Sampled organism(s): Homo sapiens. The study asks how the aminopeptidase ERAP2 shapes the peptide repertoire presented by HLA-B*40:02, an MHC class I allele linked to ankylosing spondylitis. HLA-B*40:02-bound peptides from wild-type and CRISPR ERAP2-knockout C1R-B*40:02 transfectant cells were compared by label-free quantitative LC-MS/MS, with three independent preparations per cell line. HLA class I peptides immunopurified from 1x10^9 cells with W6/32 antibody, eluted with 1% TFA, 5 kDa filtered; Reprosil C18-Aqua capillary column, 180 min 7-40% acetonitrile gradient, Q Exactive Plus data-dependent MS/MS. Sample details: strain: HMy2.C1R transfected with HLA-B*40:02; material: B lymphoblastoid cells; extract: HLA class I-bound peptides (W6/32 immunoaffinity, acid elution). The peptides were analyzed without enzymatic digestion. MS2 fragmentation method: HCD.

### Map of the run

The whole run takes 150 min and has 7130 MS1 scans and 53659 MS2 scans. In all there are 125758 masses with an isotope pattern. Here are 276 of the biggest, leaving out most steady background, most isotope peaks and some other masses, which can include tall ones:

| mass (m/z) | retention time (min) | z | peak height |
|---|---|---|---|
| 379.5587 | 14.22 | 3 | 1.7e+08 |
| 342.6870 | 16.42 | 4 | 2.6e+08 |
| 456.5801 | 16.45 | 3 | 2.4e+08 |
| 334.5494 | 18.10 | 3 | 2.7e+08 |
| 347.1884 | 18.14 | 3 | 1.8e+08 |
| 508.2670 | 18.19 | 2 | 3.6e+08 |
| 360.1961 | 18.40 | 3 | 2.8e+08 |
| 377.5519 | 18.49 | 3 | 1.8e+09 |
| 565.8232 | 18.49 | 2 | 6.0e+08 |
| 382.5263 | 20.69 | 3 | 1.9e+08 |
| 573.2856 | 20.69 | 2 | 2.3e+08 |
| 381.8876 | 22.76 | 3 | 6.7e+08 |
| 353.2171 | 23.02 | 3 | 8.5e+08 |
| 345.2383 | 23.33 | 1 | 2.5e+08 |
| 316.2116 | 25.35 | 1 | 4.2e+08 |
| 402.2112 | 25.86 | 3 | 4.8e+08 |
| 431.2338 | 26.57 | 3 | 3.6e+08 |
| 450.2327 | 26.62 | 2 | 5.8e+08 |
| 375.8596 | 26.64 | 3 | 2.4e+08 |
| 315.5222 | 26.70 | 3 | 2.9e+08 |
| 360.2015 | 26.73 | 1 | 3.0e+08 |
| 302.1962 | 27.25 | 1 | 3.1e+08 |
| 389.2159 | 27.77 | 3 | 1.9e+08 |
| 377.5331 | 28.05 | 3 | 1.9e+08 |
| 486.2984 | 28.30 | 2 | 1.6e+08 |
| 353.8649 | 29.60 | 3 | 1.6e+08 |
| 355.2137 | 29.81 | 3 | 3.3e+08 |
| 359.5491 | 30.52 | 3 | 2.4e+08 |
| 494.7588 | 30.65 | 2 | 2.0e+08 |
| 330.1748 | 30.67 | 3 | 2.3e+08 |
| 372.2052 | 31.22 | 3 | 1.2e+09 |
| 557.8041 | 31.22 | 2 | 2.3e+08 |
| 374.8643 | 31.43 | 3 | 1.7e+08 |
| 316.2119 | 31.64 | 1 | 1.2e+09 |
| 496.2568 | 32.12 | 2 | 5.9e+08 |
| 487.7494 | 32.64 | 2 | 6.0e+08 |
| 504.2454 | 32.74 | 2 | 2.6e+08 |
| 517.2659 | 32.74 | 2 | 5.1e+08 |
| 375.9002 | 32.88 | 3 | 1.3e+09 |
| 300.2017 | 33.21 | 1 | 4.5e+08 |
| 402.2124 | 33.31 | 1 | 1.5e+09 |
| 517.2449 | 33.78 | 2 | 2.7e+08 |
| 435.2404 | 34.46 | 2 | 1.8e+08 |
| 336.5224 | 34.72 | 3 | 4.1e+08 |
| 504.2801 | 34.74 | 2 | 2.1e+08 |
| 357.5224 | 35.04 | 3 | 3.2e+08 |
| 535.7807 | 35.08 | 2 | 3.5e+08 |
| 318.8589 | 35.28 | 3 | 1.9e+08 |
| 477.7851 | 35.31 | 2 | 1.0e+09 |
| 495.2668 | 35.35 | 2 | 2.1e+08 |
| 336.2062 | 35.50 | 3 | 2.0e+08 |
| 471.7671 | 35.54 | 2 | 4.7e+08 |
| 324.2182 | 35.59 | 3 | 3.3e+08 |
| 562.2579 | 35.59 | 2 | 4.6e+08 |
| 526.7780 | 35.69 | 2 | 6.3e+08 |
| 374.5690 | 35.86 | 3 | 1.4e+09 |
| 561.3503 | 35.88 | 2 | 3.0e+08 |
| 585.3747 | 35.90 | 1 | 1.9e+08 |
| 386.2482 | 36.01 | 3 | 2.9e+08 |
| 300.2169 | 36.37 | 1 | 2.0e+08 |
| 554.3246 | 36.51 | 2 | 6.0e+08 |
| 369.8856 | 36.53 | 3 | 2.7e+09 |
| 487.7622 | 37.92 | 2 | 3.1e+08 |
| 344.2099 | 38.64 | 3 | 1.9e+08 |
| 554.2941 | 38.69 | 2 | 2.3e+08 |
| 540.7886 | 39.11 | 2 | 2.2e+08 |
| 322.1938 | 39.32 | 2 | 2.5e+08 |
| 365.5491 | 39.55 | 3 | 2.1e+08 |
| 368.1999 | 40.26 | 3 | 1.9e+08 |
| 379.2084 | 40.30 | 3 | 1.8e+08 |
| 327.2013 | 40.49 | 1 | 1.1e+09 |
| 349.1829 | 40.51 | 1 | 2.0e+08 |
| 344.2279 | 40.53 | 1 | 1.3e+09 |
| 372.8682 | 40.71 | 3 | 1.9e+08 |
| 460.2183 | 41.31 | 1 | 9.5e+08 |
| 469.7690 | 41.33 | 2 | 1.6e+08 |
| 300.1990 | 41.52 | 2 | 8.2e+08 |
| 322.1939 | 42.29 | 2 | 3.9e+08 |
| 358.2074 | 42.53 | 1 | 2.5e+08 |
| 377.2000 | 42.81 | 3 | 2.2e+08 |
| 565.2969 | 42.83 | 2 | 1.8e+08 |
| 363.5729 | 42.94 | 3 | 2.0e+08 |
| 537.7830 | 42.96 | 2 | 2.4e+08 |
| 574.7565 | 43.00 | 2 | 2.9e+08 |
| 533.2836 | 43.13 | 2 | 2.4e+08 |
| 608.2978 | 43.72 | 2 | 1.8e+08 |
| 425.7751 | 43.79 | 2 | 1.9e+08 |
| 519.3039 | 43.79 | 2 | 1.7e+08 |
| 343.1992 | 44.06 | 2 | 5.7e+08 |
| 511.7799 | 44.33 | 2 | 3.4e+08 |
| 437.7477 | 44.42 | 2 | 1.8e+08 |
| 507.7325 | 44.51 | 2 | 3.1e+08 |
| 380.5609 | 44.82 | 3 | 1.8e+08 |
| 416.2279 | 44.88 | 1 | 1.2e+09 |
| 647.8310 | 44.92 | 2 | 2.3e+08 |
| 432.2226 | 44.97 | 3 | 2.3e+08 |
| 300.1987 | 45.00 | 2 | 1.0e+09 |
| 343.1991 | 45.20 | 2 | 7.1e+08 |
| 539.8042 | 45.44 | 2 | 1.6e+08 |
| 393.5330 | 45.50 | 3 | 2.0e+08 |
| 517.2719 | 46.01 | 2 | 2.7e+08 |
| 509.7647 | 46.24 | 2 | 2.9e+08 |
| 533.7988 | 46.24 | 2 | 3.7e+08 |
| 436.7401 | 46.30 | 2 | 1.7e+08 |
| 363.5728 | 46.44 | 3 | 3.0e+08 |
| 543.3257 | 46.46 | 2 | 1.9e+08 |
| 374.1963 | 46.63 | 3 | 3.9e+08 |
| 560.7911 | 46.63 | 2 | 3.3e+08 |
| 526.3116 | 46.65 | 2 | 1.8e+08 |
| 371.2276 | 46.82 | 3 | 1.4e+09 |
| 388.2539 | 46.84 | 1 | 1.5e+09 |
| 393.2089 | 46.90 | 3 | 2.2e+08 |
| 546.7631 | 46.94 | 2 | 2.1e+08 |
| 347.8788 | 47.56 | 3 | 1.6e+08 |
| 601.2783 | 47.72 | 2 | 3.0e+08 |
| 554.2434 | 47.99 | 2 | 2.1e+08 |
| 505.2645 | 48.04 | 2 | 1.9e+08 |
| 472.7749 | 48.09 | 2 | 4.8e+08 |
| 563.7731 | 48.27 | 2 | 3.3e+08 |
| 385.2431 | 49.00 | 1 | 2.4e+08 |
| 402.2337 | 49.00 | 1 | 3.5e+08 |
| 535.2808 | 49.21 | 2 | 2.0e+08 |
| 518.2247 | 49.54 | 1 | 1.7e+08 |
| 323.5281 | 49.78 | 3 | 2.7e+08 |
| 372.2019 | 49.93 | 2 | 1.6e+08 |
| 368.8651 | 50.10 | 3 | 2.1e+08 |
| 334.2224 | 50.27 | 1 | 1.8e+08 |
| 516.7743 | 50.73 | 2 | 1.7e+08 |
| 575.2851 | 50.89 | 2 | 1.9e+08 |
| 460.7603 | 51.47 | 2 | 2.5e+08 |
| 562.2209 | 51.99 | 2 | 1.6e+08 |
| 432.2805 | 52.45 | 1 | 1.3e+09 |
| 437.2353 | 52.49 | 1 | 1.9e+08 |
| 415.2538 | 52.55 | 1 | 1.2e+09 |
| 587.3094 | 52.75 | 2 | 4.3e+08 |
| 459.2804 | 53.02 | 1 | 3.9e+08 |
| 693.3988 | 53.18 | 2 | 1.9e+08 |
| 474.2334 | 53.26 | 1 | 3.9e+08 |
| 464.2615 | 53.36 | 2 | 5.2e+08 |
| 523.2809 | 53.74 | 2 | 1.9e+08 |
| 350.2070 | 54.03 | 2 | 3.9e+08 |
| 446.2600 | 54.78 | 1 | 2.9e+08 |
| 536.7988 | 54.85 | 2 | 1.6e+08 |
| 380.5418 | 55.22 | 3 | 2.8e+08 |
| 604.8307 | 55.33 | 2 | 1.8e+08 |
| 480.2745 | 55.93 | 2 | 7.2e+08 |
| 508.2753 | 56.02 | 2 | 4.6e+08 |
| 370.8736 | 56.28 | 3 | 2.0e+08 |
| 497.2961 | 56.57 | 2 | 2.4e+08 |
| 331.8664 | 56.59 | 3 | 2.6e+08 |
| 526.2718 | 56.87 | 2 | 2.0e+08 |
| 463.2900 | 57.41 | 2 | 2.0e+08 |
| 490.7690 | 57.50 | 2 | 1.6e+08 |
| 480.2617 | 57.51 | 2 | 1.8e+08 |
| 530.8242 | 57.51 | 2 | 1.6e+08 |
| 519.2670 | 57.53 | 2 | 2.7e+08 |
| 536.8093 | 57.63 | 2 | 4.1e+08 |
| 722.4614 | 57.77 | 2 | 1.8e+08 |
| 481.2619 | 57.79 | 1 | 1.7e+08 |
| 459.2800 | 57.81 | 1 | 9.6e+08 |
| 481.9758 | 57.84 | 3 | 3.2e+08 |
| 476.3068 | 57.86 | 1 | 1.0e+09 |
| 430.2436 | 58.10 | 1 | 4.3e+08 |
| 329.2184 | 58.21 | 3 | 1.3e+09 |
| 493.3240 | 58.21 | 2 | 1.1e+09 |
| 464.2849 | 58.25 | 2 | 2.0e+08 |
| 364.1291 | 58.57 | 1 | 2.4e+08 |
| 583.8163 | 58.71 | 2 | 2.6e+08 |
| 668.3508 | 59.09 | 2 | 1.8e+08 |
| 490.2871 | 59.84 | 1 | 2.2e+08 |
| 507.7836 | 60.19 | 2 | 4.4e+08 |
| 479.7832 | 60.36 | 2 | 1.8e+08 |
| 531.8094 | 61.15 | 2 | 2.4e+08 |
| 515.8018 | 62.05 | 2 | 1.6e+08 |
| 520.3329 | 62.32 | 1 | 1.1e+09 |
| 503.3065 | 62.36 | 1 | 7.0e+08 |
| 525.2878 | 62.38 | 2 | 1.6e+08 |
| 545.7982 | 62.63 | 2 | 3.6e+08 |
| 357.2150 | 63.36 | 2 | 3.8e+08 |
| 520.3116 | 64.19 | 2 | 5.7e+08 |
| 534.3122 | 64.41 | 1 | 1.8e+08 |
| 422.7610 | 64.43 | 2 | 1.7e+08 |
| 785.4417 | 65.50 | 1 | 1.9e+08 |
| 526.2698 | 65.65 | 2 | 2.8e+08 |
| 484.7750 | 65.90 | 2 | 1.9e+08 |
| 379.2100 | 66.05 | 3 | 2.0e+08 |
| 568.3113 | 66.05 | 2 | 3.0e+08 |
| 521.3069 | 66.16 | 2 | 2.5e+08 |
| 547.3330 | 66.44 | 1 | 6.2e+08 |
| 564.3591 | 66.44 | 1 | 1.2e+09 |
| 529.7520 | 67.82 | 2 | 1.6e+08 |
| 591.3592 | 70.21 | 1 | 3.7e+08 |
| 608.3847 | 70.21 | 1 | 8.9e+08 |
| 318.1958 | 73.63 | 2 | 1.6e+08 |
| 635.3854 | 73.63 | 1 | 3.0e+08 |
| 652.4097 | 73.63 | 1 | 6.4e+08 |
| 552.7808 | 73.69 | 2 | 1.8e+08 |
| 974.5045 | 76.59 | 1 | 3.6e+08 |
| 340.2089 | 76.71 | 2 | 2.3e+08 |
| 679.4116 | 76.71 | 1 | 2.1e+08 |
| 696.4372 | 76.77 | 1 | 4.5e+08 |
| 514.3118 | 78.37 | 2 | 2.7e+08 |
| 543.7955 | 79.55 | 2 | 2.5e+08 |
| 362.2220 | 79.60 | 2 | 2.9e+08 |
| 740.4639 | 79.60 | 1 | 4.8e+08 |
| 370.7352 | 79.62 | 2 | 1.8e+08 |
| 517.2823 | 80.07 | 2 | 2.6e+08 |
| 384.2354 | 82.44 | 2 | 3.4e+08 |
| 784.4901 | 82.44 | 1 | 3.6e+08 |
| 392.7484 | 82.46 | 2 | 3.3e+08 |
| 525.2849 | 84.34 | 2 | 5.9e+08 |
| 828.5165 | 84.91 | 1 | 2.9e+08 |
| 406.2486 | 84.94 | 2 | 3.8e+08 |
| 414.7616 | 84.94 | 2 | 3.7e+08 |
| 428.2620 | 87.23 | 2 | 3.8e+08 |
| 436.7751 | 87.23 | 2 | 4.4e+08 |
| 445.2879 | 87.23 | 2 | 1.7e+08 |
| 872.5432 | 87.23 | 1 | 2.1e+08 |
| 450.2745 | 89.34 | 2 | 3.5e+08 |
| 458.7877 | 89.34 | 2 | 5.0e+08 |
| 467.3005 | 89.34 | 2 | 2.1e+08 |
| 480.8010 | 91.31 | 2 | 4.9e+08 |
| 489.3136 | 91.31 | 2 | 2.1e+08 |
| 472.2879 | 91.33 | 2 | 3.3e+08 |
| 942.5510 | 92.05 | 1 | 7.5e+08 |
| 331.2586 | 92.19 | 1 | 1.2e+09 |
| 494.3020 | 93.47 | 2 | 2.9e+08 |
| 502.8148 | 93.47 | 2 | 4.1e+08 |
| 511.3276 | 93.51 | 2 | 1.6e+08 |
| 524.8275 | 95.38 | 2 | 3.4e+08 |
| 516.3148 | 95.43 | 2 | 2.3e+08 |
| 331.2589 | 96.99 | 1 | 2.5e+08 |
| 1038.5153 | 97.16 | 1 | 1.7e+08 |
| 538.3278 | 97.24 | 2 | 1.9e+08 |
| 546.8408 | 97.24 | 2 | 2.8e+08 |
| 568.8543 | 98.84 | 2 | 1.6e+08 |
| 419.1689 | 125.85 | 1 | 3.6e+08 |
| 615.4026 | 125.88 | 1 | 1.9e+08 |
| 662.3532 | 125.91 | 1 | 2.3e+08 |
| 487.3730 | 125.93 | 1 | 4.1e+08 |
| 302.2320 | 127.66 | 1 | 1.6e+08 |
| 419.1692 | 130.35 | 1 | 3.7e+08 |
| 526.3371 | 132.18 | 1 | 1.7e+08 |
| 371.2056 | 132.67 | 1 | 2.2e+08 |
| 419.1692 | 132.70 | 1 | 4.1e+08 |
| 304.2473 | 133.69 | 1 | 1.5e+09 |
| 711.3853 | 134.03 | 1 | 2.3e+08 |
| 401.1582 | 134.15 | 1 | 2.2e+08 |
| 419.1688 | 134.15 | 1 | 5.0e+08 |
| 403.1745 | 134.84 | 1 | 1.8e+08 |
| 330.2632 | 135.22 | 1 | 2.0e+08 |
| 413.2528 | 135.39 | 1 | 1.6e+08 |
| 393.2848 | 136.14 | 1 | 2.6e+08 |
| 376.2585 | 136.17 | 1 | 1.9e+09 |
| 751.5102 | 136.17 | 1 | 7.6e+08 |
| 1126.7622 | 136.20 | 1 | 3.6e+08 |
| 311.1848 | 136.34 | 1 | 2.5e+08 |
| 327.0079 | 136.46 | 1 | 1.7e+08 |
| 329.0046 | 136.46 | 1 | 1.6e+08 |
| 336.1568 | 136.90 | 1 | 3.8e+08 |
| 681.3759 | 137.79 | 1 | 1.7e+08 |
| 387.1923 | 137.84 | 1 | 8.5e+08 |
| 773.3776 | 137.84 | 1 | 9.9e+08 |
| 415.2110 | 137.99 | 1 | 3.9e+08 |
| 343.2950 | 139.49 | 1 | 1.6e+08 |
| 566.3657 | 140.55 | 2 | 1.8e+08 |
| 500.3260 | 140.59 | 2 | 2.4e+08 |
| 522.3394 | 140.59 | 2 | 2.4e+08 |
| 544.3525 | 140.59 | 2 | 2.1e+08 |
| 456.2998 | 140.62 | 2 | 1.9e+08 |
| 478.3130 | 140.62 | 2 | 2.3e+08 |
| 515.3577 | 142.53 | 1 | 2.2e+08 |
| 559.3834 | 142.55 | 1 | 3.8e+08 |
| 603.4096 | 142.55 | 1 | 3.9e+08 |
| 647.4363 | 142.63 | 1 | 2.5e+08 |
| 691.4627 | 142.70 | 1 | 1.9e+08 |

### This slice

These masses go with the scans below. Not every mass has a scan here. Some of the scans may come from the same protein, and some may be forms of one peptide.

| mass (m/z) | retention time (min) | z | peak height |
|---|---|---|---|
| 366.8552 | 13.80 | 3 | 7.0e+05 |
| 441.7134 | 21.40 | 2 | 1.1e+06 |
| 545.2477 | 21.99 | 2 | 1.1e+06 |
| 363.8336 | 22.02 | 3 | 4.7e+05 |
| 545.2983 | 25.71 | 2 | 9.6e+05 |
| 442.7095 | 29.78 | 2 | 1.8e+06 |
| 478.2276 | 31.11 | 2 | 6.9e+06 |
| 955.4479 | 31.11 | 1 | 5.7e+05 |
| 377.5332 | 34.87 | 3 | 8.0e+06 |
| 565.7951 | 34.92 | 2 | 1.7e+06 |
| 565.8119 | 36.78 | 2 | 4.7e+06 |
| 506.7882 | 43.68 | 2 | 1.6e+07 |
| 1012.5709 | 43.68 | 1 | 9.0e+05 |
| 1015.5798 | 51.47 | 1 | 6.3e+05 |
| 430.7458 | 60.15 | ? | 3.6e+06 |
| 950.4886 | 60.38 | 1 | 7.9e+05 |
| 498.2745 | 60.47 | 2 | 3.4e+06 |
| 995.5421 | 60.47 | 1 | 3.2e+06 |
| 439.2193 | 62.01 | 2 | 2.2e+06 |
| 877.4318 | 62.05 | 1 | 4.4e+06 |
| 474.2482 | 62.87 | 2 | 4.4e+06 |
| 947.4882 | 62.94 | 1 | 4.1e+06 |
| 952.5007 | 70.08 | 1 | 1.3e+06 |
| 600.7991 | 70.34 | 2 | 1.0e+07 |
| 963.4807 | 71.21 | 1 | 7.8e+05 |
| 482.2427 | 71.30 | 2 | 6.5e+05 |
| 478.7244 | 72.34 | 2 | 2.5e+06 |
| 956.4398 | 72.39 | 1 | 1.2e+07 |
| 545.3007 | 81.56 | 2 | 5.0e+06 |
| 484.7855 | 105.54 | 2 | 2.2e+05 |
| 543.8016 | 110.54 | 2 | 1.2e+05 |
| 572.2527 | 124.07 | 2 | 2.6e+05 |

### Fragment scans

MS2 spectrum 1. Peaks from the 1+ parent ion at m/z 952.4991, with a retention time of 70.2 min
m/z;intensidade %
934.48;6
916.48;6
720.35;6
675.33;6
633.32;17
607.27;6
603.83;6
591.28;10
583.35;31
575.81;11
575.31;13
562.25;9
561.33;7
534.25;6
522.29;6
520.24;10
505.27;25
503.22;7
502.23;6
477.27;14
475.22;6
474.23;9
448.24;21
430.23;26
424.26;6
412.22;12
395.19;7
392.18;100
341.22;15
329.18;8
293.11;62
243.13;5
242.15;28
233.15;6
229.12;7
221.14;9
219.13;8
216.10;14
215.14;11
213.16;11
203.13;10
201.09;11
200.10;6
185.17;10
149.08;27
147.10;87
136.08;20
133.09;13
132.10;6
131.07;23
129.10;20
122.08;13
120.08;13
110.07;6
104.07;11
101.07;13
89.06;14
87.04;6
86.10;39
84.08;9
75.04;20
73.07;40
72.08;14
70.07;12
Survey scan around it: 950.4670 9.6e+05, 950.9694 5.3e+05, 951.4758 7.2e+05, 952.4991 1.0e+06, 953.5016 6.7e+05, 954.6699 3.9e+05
Proposed peptide: YEVIQSTL, 0.99
Assigned peaks:
- imm(V), 72.08
- imm(L/I), 86.10
- imm(Q), 101.07
- y1, 132.10
- imm(Y), 136.08
- y2-H2O, 215.14
- y2, 233.15
- b2, 293.11
- internal IQS, 329.18
- internal VIQ, 341.22
- b3, 392.18
- y4-H2O, 430.23
- y4, 448.24
- a4, 477.27
- b4, 505.27
- b5, 633.32
- b6, 720.35
- parent-H2O, 934.48

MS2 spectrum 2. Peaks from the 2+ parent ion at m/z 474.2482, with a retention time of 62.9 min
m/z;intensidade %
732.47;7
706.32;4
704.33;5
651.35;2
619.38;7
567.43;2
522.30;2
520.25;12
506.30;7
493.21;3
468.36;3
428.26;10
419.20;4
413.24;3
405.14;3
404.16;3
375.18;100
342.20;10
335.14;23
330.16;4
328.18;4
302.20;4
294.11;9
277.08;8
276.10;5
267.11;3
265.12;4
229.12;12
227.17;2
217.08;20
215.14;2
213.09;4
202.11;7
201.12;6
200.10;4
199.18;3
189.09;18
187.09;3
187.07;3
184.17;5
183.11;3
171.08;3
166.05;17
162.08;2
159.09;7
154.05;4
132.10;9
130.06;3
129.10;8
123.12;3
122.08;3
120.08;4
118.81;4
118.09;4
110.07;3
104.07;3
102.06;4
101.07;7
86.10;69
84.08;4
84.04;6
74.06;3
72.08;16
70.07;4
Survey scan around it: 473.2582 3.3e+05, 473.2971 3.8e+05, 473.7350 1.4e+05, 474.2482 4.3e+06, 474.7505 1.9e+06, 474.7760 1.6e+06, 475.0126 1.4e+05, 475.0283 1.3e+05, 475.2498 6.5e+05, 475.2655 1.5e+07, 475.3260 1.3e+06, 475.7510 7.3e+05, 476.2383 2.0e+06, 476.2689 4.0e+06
Proposed peptide: LDLIAQQM[+15.9949], 0.99
Assigned peaks:
- imm(Q-NH3), 84.04
- imm(L/I), 86.10
- imm(Q), 101.07
- y1-CH4SO, 102.06
- y1, 166.05
- a2, 201.12
- b2, 229.12
- y2-H2O, 276.10
- y2-NH3, 277.08
- y2, 294.11
- b3, 342.20
- y3-H2O, 404.16
- y3-NH3, 405.14
- internal DLIA, 413.24
- y4, 493.21

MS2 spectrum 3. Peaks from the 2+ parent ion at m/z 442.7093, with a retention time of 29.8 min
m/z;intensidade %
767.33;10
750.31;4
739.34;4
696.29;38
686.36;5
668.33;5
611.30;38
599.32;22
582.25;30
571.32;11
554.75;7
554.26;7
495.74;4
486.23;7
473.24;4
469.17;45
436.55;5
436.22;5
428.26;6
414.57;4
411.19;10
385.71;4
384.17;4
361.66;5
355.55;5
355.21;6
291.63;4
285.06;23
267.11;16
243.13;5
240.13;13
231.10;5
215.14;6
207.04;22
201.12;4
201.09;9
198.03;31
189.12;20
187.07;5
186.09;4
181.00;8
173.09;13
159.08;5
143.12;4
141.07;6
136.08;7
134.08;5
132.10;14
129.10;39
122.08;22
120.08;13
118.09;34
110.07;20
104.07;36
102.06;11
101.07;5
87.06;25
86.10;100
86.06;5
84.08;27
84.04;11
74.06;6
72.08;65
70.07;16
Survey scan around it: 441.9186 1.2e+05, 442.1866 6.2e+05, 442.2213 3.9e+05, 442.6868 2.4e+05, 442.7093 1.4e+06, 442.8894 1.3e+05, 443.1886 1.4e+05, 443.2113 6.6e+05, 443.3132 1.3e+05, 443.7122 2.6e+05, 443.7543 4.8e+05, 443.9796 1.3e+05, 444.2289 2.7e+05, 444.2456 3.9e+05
Proposed peptide: HESDINAV, 0.95
Assigned peaks:
- imm(V), 72.08
- imm(E-H2O), 84.04
- imm(L/I), 86.10
- imm(N), 87.06
- imm(E), 102.06
- imm(H), 110.07
- y1, 118.09
- internal NA, 186.09
- y2, 189.12
- b2, 267.11
- b5(2+), 291.63
- b7(2+), 384.17
- b4, 469.17
- a5, 554.26
- b5, 582.25
- b6, 696.29
- a7, 739.34
- b7-NH3, 750.31
- b7, 767.33

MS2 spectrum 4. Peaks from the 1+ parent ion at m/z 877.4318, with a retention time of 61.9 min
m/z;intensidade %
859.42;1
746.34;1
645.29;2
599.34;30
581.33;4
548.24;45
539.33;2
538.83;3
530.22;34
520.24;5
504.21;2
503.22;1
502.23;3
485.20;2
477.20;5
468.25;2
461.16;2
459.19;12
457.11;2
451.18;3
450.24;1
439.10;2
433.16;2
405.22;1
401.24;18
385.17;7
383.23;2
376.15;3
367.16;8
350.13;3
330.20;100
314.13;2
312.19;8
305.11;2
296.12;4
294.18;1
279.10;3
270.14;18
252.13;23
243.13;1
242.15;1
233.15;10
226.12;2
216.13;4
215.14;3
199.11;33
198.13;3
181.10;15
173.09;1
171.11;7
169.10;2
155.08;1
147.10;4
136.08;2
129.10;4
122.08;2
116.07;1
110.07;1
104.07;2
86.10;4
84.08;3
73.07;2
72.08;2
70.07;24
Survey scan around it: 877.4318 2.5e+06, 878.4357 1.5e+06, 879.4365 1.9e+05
Proposed peptide: YDPTAPTL, 0.99
Assigned peaks:
- imm(P), 70.07
- imm(L/I), 86.10
- imm(Y), 136.08
- internal TA-H2O, 155.08
- internal AP, 169.10
- internal PT-CO, 171.11
- internal TA, 173.09
- internal PT-H2O, 181.10
- internal PT, 199.11
- y2-H2O, 215.14
- y2, 233.15
- internal PTA-H2O, 252.13
- internal PTA, 270.14
- b2, 279.10
- internal DPT-H2O, 296.12
- y3-H2O, 312.19
- internal DPT, 314.13
- y3, 330.20
- b3, 376.15
- y4-H2O, 383.23
- internal DPTA, 385.17
- y4, 401.24
- b4-H2O, 459.19
- internal PTAPT, 468.25
- b4, 477.20
- a5, 520.24
- b5-H2O, 530.22
- b5, 548.24
- y6-H2O, 581.33
- y6, 599.34
- b6, 645.29
- b7, 746.34
- parent-H2O, 859.42

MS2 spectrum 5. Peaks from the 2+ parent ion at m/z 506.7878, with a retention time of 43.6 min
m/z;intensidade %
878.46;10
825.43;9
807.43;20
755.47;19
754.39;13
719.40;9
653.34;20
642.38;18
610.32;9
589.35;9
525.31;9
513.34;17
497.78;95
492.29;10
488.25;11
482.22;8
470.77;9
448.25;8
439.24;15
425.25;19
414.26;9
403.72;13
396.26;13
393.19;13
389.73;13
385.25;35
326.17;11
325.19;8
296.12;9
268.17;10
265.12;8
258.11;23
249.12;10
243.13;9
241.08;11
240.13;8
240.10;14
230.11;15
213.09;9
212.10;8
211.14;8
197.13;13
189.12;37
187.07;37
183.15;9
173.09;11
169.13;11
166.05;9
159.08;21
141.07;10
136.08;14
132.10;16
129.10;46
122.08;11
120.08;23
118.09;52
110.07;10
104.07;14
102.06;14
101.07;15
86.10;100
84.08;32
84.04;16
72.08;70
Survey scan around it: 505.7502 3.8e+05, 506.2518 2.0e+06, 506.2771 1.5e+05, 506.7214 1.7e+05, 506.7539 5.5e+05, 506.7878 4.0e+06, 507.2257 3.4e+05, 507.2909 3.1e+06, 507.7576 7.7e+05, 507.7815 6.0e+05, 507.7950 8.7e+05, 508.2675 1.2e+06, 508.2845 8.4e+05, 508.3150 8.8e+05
Proposed peptide: QEIEKPVAV, 0.99
Assigned peaks:
- imm(V), 72.08
- imm(E-H2O), 84.04
- imm(K-NH3), 84.08
- imm(L/I), 86.10
- a1, 101.07
- imm(E), 102.06
- y1, 118.09
- internal PV-CO, 169.13
- y2, 189.12
- internal PV, 197.13
- a2, 230.11
- b2-H2O, 240.10
- b2-NH3, 241.08
- internal EI, 243.13
- b2, 258.11
- internal PVA, 268.17
- y4, 385.25
- internal KPVA, 396.26
- b7-H2O(2+), 403.72
- b8-H2O(2+), 439.24
- b8(2+), 448.25
- b4-H2O, 482.22
- parent-H2O(2+), 497.78
- y5, 513.34
- b5-H2O, 610.32
- y6, 642.38
- y7, 755.47
- b7-NH3, 807.43
- b8-NH3, 878.46

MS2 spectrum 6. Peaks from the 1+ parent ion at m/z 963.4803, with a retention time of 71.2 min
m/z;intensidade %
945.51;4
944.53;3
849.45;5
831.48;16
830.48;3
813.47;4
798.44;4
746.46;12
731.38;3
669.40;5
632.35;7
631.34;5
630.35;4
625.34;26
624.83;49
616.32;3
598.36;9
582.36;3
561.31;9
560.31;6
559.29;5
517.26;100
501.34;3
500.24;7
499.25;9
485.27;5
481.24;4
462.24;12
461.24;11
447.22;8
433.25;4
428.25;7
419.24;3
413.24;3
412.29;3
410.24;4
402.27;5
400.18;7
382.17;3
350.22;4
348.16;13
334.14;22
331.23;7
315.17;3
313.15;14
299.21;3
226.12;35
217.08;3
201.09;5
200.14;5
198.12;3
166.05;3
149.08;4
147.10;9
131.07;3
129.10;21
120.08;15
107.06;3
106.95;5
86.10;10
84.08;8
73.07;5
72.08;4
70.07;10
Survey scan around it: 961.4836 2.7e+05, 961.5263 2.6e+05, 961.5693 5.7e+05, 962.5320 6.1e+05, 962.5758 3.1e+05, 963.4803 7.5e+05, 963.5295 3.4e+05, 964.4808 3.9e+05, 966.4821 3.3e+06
Proposed peptide: ADFLPQSSV, 0.90
Assigned peaks:
- imm(P), 70.07
- imm(V), 72.08
- imm(L/I), 86.10
- imm(F), 120.08
- internal PQS, 313.15
- b3, 334.14
- internal PQSS, 400.18
- b4, 447.22
- y5-H2O, 499.25
- y5-NH3, 500.24
- y5, 517.26
- y6, 630.35

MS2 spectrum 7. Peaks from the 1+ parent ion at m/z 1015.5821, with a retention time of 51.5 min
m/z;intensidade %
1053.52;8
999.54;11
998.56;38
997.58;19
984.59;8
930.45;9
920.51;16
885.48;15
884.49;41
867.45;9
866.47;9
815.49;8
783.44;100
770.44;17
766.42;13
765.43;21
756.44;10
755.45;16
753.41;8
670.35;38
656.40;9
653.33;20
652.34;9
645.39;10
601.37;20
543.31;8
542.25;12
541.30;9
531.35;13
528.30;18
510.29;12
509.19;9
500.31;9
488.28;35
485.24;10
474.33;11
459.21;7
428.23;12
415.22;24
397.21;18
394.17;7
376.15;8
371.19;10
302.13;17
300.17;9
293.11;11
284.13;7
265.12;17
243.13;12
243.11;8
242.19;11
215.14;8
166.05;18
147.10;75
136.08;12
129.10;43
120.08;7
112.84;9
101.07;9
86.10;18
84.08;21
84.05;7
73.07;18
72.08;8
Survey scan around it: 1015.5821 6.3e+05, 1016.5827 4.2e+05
Proposed peptide: LEQNGKITL, 0.99
Assigned peaks:
- imm(E-H2O), 84.05
- imm(K-NH3), 84.08
- imm(L/I), 86.10
- imm(Q), 101.07
- a2, 215.14
- internal KI, 242.19
- internal QN, 243.11
- b2, 243.13
- internal NGK, 300.17
- b3, 371.19
- internal QNGK, 428.23
- y4, 474.33
- b4, 485.24
- y5, 531.35
- y6, 645.39
- b6-H2O, 652.34
- b6-NH3, 653.33
- b6, 670.35
- y7-H2O, 755.45
- b7-H2O, 765.43
- b7-NH3, 766.42
- b7, 783.44
- b8-NH3, 867.45
- b8, 884.49
- y8-NH3, 885.48
- parent-H2O, 997.58
- parent-NH3, 998.56

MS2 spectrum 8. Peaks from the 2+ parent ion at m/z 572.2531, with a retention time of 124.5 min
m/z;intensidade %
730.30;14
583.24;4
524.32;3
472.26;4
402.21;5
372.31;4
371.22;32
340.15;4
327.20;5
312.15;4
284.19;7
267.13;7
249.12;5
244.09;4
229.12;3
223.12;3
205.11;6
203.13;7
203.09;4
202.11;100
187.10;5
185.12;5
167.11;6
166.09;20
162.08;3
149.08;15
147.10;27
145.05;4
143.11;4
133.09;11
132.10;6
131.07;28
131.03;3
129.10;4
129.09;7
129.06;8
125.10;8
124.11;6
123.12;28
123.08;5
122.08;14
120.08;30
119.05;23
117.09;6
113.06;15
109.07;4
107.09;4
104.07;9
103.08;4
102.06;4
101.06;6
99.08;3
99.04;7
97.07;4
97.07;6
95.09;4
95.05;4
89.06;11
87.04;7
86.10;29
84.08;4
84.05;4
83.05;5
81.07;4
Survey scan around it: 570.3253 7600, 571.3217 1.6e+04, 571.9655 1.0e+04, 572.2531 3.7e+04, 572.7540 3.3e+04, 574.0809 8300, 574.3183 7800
Proposed peptide: [-17.0265]-QEVENFFTF, 0.90
Assigned peaks:
- a1, 84.05
- imm(E), 102.06
- imm(F), 120.08
- y1, 166.09
- y2-H2O, 249.12
- y2, 267.13
- a3, 312.15
- b3, 340.15
- b5, 583.24
- b6, 730.30

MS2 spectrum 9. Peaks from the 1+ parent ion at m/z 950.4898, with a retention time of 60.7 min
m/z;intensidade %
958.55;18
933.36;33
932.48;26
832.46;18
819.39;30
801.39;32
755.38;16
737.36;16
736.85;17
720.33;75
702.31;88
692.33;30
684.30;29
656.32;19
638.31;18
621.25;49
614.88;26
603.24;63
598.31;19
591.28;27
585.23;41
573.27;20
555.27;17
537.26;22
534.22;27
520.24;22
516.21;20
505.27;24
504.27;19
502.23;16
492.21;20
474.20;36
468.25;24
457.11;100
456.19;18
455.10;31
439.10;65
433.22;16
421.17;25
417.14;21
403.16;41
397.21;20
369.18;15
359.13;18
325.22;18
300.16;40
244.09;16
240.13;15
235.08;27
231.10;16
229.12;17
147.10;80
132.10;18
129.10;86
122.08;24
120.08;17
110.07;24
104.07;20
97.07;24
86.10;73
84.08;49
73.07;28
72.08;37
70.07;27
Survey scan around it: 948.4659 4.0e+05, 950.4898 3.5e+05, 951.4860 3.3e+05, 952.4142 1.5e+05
Proposed peptide: VEASM[+15.9949]SVVL, 0.99
Assigned peaks:
- imm(V), 72.08
- imm(L/I), 86.10
- y1, 132.10
- b2, 229.12
- b3, 300.16
- b4-H2O, 369.18
- internal SM[+15.9949]SV, 421.17
- b5-H2O, 516.21
- b5, 534.22
- b6-H2O, 603.24
- b6, 621.25
- a7, 692.33
- b7-H2O, 702.31
- b7, 720.33
- b8-H2O, 801.39
- b8, 819.39
- parent-H2O, 932.48

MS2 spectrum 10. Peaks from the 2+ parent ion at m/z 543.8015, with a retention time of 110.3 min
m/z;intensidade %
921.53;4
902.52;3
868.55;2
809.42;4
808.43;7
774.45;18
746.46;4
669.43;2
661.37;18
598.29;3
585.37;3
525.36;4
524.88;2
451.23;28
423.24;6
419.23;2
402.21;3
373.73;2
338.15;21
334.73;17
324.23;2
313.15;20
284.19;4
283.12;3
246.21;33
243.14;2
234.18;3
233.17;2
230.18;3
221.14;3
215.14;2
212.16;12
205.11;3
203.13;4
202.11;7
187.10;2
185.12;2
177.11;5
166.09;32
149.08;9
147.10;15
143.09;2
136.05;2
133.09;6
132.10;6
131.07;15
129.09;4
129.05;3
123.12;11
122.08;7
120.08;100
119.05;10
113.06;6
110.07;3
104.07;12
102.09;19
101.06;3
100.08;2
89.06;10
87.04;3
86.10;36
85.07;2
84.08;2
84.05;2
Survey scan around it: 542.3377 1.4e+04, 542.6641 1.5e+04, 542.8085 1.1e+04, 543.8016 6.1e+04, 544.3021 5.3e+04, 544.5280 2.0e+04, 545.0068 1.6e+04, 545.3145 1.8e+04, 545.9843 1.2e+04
Proposed peptide: AEHIPLLFF, 0.99
Assigned peaks:
- imm(E-H2O), 84.05
- imm(L/I), 86.10
- imm(H), 110.07
- imm(F), 120.08
- y1, 166.09
- y2, 313.15
- internal IPL, 324.23
- b3, 338.15
- a4, 423.24
- b4, 451.23
- b6, 661.37
- a7, 746.46
- b7, 774.45
- b8, 921.53

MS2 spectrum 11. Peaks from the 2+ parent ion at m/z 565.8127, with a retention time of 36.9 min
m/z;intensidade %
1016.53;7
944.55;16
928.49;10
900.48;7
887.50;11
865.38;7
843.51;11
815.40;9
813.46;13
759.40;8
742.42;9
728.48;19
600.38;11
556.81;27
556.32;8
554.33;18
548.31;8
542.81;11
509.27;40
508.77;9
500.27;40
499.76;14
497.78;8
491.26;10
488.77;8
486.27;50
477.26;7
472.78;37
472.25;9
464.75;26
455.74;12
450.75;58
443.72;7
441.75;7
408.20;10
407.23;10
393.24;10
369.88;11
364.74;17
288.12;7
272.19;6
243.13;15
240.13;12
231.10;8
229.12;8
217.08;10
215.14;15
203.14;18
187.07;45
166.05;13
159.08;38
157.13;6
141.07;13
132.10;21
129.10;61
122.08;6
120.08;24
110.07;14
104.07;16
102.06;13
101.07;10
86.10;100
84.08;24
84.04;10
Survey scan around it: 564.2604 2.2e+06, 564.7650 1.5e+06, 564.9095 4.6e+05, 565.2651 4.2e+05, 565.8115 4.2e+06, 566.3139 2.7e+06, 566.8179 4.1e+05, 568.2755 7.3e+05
Proposed peptide: GETDKRQIAI, 0.99
Assigned peaks:
- imm(E-H2O), 84.04
- imm(K-NH3), 84.08
- imm(L/I), 86.10
- imm(Q), 101.07
- imm(E), 102.06
- y1, 132.10
- a2, 159.08
- b2, 187.07
- y2, 203.14
- internal TD, 217.08
- internal ET, 231.10
- b3, 288.12
- y6(2+), 364.74
- b7(2+), 408.20
- b8-H2O(2+), 455.74
- b8(2+), 464.75
- y8(2+), 472.78
- b9-H2O(2+), 491.26
- b9(2+), 500.27
- parent-H2O(2+), 556.81
- y5, 600.38
- y6, 728.48
- b7, 815.40
- y7, 843.51
- b8, 928.49
- y8, 944.55

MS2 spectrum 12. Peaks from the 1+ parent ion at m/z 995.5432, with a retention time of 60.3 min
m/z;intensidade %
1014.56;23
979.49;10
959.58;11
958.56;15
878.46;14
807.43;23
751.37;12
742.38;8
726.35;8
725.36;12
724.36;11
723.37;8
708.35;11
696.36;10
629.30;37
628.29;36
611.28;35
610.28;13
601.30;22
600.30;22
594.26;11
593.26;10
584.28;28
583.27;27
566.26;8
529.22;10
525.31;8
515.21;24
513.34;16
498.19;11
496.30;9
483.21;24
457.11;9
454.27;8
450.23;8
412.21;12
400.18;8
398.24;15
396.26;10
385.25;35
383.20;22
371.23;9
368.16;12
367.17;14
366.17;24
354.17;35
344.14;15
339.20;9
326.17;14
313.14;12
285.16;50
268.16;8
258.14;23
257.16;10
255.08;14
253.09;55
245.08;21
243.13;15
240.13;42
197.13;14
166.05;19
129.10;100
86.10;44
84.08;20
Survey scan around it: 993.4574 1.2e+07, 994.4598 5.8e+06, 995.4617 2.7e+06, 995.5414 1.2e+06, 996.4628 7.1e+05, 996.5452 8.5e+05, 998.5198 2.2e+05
Proposed peptide: [-17.0265]-QEIEKPVAV, 0.99
Assigned peaks:
- imm(K-NH3), 84.08
- imm(L/I), 86.10
- a3, 326.17
- b3, 354.17
- y4, 385.25
- b4, 483.21
- y5, 513.34
- b6, 708.35
- b7, 807.43
- b8, 878.46

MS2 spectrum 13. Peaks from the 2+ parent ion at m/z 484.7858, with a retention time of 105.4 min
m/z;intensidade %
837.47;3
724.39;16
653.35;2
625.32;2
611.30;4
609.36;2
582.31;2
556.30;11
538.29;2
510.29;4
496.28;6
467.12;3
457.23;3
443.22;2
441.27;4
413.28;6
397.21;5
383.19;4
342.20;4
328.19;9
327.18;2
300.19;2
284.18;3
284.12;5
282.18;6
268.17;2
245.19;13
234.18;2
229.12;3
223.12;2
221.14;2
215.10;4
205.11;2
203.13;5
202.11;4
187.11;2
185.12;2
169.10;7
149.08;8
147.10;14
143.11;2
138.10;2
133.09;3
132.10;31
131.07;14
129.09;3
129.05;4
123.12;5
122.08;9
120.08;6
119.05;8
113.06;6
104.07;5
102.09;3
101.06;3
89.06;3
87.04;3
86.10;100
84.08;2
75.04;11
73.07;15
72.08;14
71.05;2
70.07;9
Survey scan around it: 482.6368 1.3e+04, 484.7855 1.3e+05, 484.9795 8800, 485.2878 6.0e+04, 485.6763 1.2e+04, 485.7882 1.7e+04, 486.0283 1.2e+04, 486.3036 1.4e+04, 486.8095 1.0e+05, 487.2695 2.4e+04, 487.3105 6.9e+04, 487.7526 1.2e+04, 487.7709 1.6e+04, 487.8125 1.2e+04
Proposed peptide: VDILDPALL, 0.99
Assigned peaks:
- imm(P), 70.07
- imm(V), 72.08
- imm(L/I), 86.10
- y1, 132.10
- internal PA, 169.10
- a2, 187.11
- b2, 215.10
- internal DI, 229.12
- y2, 245.19
- internal PAL, 282.18
- internal DPA, 284.12
- a3, 300.19
- b3, 328.19
- internal DIL, 342.20
- internal LDPA, 397.21
- y4, 413.28
- b4, 441.27
- internal DILD, 457.23
- y5-H2O, 510.29
- b5-H2O, 538.29
- b5, 556.30
- b6, 653.35
- b7, 724.39
- b8, 837.47

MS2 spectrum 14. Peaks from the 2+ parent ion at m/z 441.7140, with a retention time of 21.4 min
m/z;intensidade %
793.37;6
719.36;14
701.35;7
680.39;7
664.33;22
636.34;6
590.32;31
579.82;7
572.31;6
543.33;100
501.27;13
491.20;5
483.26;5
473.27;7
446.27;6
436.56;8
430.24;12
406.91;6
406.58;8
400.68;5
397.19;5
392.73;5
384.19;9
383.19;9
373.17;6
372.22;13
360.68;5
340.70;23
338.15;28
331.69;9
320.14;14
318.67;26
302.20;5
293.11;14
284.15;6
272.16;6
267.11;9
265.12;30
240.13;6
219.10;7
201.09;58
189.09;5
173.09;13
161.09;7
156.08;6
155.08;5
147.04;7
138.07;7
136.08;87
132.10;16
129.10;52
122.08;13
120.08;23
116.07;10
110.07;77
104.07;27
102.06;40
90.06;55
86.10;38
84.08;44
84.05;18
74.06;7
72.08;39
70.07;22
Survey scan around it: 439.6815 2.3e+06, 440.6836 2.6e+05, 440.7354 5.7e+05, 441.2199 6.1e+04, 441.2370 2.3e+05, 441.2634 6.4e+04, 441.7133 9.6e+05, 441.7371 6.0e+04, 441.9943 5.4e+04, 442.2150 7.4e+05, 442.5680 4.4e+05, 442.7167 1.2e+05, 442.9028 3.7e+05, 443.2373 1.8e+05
Proposed peptide: YEKSGVEA, 0.98
Assigned peaks:
- imm(V), 72.08
- imm(E-H2O), 84.05
- imm(K-NH3), 84.08
- y1, 90.06
- imm(E), 102.06
- imm(Y), 136.08
- y2-H2O, 201.09
- y2, 219.10
- a2, 265.12
- b2, 293.11
- internal KSGV, 372.22
- internal SGVE, 373.17
- b7(2+), 397.19
- y6-H2O, 572.31
- y6, 590.32
- b6, 664.33
- y7-H2O, 701.35
- y7, 719.36
- b7, 793.37

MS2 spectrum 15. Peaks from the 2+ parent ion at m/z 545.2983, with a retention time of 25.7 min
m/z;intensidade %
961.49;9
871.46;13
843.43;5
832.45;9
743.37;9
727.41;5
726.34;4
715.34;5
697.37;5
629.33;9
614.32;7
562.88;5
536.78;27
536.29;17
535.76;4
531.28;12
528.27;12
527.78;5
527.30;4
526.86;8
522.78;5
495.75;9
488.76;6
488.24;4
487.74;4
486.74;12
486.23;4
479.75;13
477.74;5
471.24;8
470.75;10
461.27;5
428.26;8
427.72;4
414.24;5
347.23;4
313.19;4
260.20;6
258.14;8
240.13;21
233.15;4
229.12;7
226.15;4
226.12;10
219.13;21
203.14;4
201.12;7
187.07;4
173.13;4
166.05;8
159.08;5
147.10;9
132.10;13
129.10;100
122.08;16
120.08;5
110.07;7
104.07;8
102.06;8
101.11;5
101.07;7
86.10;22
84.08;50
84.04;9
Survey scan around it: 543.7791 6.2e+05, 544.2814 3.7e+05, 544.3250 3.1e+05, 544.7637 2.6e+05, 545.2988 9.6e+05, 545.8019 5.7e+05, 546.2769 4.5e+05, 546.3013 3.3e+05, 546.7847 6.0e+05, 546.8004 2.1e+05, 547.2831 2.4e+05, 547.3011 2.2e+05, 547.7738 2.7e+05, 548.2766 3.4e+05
Proposed peptide: KEGSNINKSL, 0.99
Assigned peaks:
- imm(E-H2O), 84.04
- imm(K-NH3), 84.08
- imm(L/I), 86.10
- a1, 101.11
- imm(E), 102.06
- y1, 132.10
- y2-H2O, 201.12
- y2, 219.13
- b2-H2O, 240.13
- b2, 258.14
- y3, 347.23
- b8-NH3(2+), 427.72
- y4, 461.27
- b9-H2O(2+), 470.75
- b9(2+), 479.75
- parent-H2O(2+), 536.29
- parent-NH3(2+), 536.78
- b6, 629.33
- b7-NH3, 726.34
- b7, 743.37
- y8, 832.45
- b8, 871.46
- y9, 961.49

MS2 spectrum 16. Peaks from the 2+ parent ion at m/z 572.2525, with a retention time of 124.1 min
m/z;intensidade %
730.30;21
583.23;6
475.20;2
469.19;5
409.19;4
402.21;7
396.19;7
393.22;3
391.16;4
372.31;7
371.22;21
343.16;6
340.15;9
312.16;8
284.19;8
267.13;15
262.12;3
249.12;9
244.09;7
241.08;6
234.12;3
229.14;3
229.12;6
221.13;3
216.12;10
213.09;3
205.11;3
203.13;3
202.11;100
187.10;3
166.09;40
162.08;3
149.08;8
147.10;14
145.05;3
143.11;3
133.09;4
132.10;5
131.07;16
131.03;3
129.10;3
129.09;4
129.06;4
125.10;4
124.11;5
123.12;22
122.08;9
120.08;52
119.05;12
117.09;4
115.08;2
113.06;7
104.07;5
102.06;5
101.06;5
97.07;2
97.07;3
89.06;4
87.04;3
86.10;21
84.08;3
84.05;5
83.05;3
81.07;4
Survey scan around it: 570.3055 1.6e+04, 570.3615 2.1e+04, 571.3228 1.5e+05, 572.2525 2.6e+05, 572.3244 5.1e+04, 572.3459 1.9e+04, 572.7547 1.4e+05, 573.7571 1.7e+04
Same precursor as scan 8 and at about the same time. The peaks in common include scan 8's b3, b5, b6, y1 and y2.
Proposed peptide: [-17.0265]-QEVENFFTF, 0.99
Assigned peaks:
- a1, 84.05
- imm(E), 102.06
- imm(F), 120.08
- y1, 166.09
- a2, 213.09
- b2, 241.08
- y2-H2O, 249.12
- y2, 267.13
- a3, 312.16
- b3, 340.15
- internal VEN, 343.16
- internal ENF, 391.16
- y3-H2O, 396.19
- internal NFF, 409.19
- b4, 469.19
- b5, 583.23
- b6, 730.30

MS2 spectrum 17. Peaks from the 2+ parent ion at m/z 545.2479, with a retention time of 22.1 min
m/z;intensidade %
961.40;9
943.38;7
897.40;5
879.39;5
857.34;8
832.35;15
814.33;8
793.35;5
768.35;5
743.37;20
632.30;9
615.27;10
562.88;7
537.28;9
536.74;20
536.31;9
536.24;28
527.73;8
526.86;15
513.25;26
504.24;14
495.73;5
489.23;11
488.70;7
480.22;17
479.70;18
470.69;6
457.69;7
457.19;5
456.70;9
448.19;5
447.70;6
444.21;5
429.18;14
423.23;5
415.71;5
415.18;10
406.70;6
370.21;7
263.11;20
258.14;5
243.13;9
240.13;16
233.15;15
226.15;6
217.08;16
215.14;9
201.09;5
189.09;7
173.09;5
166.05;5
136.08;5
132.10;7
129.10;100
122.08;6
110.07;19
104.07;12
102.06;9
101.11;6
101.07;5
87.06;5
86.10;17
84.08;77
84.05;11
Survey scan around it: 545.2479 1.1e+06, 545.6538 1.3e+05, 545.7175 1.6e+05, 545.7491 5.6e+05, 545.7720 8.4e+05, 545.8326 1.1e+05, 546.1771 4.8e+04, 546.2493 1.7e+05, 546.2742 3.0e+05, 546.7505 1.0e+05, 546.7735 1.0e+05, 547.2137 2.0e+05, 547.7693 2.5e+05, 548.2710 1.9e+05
Proposed peptide: KEADEM[+15.9949]HTL, 0.99
Assigned peaks:
- imm(E-H2O), 84.05
- imm(K-NH3), 84.08
- imm(L/I), 86.10
- a1, 101.11
- imm(E), 102.06
- imm(H), 110.07
- y1, 132.10
- y2-H2O, 215.14
- y2, 233.15
- b2-H2O, 240.13
- b2, 258.14
- y3, 370.21
- b7(2+), 429.18
- b4, 444.21
- b8-H2O(2+), 470.69
- b8(2+), 479.70
- parent-CH4SO(2+), 513.25
- parent-H2O(2+), 536.24
- parent-NH3(2+), 536.74
- y7-CH4SO, 768.35
- b7-CH4SO, 793.35
- y7-H2O, 814.33
- y7, 832.35
- b7, 857.34
- y8-H2O, 943.38
- y8, 961.40

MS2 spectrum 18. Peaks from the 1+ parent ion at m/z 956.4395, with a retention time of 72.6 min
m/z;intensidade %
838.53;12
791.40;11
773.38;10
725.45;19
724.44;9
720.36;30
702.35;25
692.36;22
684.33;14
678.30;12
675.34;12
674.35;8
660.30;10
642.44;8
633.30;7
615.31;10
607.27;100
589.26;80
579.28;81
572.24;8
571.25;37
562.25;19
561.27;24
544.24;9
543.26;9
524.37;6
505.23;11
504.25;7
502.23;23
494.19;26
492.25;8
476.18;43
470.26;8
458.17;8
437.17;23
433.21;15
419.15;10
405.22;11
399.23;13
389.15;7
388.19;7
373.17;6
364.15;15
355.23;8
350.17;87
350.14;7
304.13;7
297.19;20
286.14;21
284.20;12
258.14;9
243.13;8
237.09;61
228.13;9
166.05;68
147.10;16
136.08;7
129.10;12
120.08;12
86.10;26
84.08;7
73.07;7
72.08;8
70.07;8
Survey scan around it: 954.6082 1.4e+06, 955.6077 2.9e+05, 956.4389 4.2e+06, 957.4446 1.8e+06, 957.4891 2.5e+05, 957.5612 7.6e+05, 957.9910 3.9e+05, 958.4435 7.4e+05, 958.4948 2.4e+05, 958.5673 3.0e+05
Proposed peptide: SSFDGIIAM[+15.9949], 0.95
Assigned peaks:
- imm(L/I), 86.10
- imm(F), 120.08
- y1, 166.05
- y2, 237.09
- internal GII, 284.20
- internal DGI, 286.14
- internal SFD, 350.14
- y3, 350.17
- internal GIIA, 355.23
- internal DGII, 399.23
- b4-H2O, 419.15
- internal FDGI, 433.21
- b4, 437.17
- b5-H2O, 476.18
- b5, 494.19
- a6, 579.28
- b6-H2O, 589.26
- b6, 607.27
- a7, 692.36
- b7-H2O, 702.35
- b7, 720.36
- b8-H2O, 773.38
- b8, 791.40

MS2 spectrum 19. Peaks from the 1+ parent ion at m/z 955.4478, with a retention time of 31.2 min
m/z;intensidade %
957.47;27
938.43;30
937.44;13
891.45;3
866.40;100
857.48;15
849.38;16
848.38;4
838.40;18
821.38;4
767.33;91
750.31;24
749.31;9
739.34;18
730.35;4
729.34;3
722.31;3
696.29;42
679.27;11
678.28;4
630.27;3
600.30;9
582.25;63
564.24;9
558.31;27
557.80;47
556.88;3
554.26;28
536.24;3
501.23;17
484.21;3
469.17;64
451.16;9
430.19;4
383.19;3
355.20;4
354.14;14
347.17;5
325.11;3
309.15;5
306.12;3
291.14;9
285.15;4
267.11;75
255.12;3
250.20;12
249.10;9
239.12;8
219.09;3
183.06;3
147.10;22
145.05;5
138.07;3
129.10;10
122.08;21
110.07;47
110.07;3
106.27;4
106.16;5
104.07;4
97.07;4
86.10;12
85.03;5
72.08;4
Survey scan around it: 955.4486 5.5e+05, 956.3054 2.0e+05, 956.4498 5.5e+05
Against scan 3, this peptide measures about 71.04 Da heavier. Recurring here: scan 3's b2, b4, b5, b6 and b7.
Proposed peptide: HESDINAVA, 0.99
Assigned peaks:
- imm(V), 72.08
- imm(L/I), 86.10
- imm(H), 110.07
- a2, 239.12
- b2, 267.11
- internal NAV, 285.15
- b3, 354.14
- internal SDIN, 430.19
- b4-H2O, 451.16
- b4, 469.17
- a5, 554.26
- b5-H2O, 564.24
- b5, 582.25
- b6-H2O, 678.28
- b6-NH3, 679.27
- b6, 696.29
- a7, 739.34
- b7-NH3, 750.31
- b7, 767.33
- a8, 838.40
- b8-NH3, 849.38
- b8, 866.40
- parent-H2O, 937.44
- parent-NH3, 938.43

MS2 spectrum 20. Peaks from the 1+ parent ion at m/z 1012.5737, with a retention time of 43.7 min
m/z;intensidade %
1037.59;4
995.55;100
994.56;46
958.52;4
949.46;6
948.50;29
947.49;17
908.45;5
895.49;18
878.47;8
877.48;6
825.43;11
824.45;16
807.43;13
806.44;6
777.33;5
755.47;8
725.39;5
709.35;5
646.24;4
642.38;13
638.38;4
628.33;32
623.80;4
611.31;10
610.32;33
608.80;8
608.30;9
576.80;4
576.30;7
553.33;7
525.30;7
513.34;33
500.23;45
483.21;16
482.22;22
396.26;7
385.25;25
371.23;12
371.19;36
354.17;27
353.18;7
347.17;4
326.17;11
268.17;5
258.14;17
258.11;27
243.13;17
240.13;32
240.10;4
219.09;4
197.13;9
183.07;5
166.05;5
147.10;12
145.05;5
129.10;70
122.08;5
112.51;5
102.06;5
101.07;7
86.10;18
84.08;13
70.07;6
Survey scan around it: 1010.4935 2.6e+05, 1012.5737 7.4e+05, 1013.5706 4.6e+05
Same neutral mass as scan 5, in a different charge state and at about the same time. The peaks in common include that scan's b2, y4, y5, y6 and y7.
Proposed peptide: QEIEKPVAV, 0.90
Assigned peaks:
- imm(P), 70.07
- imm(K-NH3), 84.08
- imm(L/I), 86.10
- a1, 101.07
- imm(E), 102.06
- internal PV, 197.13
- internal EK-H2O, 240.13
- internal EI, 243.13
- b2, 258.11
- internal EK, 258.14
- internal PVA, 268.17
- b3, 371.19
- internal IEK, 371.23
- y4, 385.25
- internal KPVA, 396.26
- b4-H2O, 482.22
- b4-NH3, 483.21
- b4, 500.23
- y5, 513.34
- b5-H2O, 610.32
- b5-NH3, 611.31
- b5, 628.33
- y6, 642.38
- b6, 725.39
- y7, 755.47
- b7-H2O, 806.44
- b7-NH3, 807.43
- b7, 824.45
- b8-H2O, 877.48
- b8, 895.49
- parent-H2O, 994.56
- parent-NH3, 995.55

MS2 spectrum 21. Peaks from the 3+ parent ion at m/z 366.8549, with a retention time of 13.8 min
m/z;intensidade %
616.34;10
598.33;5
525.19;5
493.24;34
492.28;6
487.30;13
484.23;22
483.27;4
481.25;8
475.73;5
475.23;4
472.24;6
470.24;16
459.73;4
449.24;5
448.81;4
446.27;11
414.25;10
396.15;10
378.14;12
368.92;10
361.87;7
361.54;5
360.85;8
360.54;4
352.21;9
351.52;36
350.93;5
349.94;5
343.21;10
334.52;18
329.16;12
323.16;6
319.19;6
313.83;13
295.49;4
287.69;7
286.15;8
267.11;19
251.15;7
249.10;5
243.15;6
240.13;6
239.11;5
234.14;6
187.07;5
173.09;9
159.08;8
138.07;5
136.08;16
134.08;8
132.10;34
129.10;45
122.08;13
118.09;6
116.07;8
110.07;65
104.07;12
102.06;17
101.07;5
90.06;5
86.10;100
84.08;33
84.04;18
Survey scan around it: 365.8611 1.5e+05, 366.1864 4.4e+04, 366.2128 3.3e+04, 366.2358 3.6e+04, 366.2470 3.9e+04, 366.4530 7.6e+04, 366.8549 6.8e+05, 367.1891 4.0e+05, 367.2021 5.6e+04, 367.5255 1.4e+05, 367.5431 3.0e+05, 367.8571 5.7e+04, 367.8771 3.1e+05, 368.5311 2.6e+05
Proposed peptide: HEEEKRSAL, 0.99
Assigned peaks:
- imm(E-H2O), 84.04
- imm(K-NH3), 84.08
- imm(L/I), 86.10
- imm(E), 102.06
- imm(H), 110.07
- y1, 132.10
- internal SA, 159.08
- a2, 239.11
- b2-H2O, 249.10
- b2, 267.11
- y5(2+), 287.69
- y6-H2O(2+), 343.21
- y6(2+), 352.21
- parent-H2O(3+), 360.85
- b3-H2O, 378.14
- b3, 396.15
- internal EKR, 414.25
- y4, 446.27
- b8-H2O(2+), 475.23
- y8(2+), 481.25
- b8(2+), 484.23
- b4, 525.19

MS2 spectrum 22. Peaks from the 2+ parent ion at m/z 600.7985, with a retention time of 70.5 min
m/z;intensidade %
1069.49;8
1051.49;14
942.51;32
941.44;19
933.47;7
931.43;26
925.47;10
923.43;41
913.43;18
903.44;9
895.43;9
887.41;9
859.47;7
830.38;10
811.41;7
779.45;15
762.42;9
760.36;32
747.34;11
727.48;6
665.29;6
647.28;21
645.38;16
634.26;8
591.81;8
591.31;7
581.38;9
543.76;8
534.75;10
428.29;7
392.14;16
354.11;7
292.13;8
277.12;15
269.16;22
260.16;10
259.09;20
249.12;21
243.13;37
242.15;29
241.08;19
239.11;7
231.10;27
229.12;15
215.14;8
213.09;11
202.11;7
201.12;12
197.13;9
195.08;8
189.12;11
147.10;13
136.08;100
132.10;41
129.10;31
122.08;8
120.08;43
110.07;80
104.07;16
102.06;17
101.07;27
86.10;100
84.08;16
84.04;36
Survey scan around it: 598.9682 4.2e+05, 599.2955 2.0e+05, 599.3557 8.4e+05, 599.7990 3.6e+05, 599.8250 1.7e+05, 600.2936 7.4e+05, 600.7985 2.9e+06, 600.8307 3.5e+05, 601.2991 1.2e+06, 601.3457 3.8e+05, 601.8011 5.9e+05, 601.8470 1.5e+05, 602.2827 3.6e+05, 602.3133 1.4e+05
Proposed peptide: EEYSRLYQL, 0.99
Assigned peaks:
- imm(E-H2O), 84.04
- imm(L/I), 86.10
- imm(Q), 101.07
- a1, 102.06
- y1, 132.10
- imm(Y), 136.08
- a2, 231.10
- b2-H2O, 241.08
- y2-H2O, 242.15
- y2-NH3, 243.13
- b2, 259.09
- y2, 260.16
- internal YQ, 292.13
- b5-H2O, 647.28
- b5, 665.29
- b6-H2O, 760.36
- y6-NH3, 762.42
- y6, 779.45
- b7-H2O, 923.43
- y7-NH3, 925.47
- b7, 941.44
- y7, 942.51
- b8-H2O, 1051.49
- b8, 1069.49

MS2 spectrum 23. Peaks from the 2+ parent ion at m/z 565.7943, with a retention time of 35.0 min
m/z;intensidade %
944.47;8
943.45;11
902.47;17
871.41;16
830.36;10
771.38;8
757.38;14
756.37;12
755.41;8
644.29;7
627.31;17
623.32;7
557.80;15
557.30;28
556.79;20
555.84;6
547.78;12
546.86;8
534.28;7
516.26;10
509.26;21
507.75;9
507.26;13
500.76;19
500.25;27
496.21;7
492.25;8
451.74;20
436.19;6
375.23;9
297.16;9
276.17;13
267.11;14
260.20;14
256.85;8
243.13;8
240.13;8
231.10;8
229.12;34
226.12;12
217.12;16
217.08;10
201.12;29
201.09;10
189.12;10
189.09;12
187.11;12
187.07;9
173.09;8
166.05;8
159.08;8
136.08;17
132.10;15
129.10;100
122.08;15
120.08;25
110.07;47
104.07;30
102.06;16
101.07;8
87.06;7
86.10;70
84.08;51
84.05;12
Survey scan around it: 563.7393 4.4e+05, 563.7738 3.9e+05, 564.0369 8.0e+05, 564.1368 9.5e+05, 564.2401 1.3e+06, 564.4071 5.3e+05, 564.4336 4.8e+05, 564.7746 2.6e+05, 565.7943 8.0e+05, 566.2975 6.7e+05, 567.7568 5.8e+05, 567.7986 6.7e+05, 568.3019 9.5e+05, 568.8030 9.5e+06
Proposed peptide: VEFKHDDKL, 0.99
Assigned peaks:
- imm(E-H2O), 84.05
- imm(K-NH3), 84.08
- imm(L/I), 86.10
- imm(E), 102.06
- imm(H), 110.07
- imm(F), 120.08
- y1, 132.10
- a2, 201.12
- b2, 229.12
- y2, 260.20
- internal FK, 276.17
- y3, 375.23
- b7(2+), 436.19
- y7(2+), 451.74
- internal KHDD, 496.21
- b8(2+), 500.25
- y8-H2O(2+), 507.26
- y8-NH3(2+), 507.75
- y8(2+), 516.26
- parent-H2O(2+), 556.79
- parent-H2O(2+) M+1, 557.30
- b5-H2O, 623.32
- y5, 627.31
- y6, 755.41
- b6, 756.37
- b7, 871.41
- y7, 902.47

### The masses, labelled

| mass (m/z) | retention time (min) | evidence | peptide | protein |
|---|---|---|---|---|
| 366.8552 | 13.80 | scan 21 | HEEEKRSAL | KIF13B |
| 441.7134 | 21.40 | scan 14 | YEKSGVEA | USP28 |
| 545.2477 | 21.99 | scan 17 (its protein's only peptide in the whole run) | KEADEM[+15.9949]HTL | KTN1 (rests on one peptide) |
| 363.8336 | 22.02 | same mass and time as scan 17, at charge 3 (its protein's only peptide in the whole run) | KEADEM[+15.9949]HTL | KTN1 (rests on one peptide) |
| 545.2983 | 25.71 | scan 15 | KEGSNINKSL | KIF13B (or a close relative) |
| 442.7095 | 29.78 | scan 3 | HESDINAV | GNB2 |
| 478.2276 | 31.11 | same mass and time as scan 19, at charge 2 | HESDINAVA | GNB2 |
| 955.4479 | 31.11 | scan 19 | HESDINAVA | GNB2 |
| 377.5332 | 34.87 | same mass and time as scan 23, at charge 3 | VEFKHDDKL | SEC24D |
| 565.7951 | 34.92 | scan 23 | VEFKHDDKL | SEC24D |
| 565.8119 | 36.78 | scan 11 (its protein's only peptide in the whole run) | GETDKRQIAI | INTS8 (rests on one peptide) |
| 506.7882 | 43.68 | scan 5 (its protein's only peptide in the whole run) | QEIEKPVAV | RPP30 (rests on one peptide) |
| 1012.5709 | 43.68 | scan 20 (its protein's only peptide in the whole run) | QEIEKPVAV | RPP30 (rests on one peptide) |
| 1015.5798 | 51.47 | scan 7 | LEQNGKITL | EPG5 |
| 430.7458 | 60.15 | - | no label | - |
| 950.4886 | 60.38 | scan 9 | VEASM[+15.9949]SVVL | RETSAT |
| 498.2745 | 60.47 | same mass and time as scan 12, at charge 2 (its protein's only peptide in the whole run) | [-17.0265]-QEIEKPVAV | RPP30 (rests on one peptide) |
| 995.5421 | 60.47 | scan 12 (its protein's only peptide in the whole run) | [-17.0265]-QEIEKPVAV | RPP30 (rests on one peptide) |
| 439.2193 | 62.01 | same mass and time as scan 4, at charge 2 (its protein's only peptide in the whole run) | YDPTAPTL | RELB (rests on one peptide) |
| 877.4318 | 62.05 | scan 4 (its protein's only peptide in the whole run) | YDPTAPTL | RELB (rests on one peptide) |
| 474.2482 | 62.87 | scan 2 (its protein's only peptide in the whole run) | LDLIAQQM[+15.9949] | ATP6V1E1 (rests on one peptide) |
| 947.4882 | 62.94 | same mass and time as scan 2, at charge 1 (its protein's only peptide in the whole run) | LDLIAQQM[+15.9949] | ATP6V1E1 (rests on one peptide) |
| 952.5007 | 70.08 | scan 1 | YEVIQSTL | GART |
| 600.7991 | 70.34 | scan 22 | EEYSRLYQL | USP28 |
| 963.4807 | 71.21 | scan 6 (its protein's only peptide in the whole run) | ADFLPQSSV | PJA1 (rests on one peptide) |
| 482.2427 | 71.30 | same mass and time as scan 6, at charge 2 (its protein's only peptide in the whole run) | ADFLPQSSV | PJA1 (rests on one peptide) |
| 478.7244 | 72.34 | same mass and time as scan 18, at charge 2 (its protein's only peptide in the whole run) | SSFDGIIAM[+15.9949] | SUPT4H1 (rests on one peptide) |
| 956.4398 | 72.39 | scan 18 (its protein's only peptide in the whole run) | SSFDGIIAM[+15.9949] | SUPT4H1 (rests on one peptide) |
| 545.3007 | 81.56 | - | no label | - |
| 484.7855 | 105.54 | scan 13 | VDILDPALL | PSMC3 |
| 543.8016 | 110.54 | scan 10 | AEHIPLLFF | RETSAT |
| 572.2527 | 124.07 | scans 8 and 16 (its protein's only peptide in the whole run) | [-17.0265]-QEVENFFTF | MICU1 (rests on one peptide) |

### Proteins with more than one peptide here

- Scans 3 and 19: 2 peptides of Guanine nucleotide-binding protein G(I)/G(S)/G(T) subunit beta-2 (GNB2, P62879). These scans cover residues 225-233 of its 340 residues.
- Scans 9 and 10: 2 peptides of All-trans-retinol 13,14-reductase (RETSAT, Q6NUM9). These scans cover residues 432-440 and 494-502 of its 610 residues.
- Scans 14 and 22: 2 peptides of Ubiquitin carboxyl-terminal hydrolase 28 (USP28, Q96RU2). These scans cover residues 757-764 and 804-812 of its 1077 residues.
- Scans 15 and 21: 2 peptides of Kinesin-like protein KIF13B (KIF13B, Q9NQT8). These scans cover residues 271-280 and 618-626 of its 1826 residues. 1 of the peptides could also come from a close relative.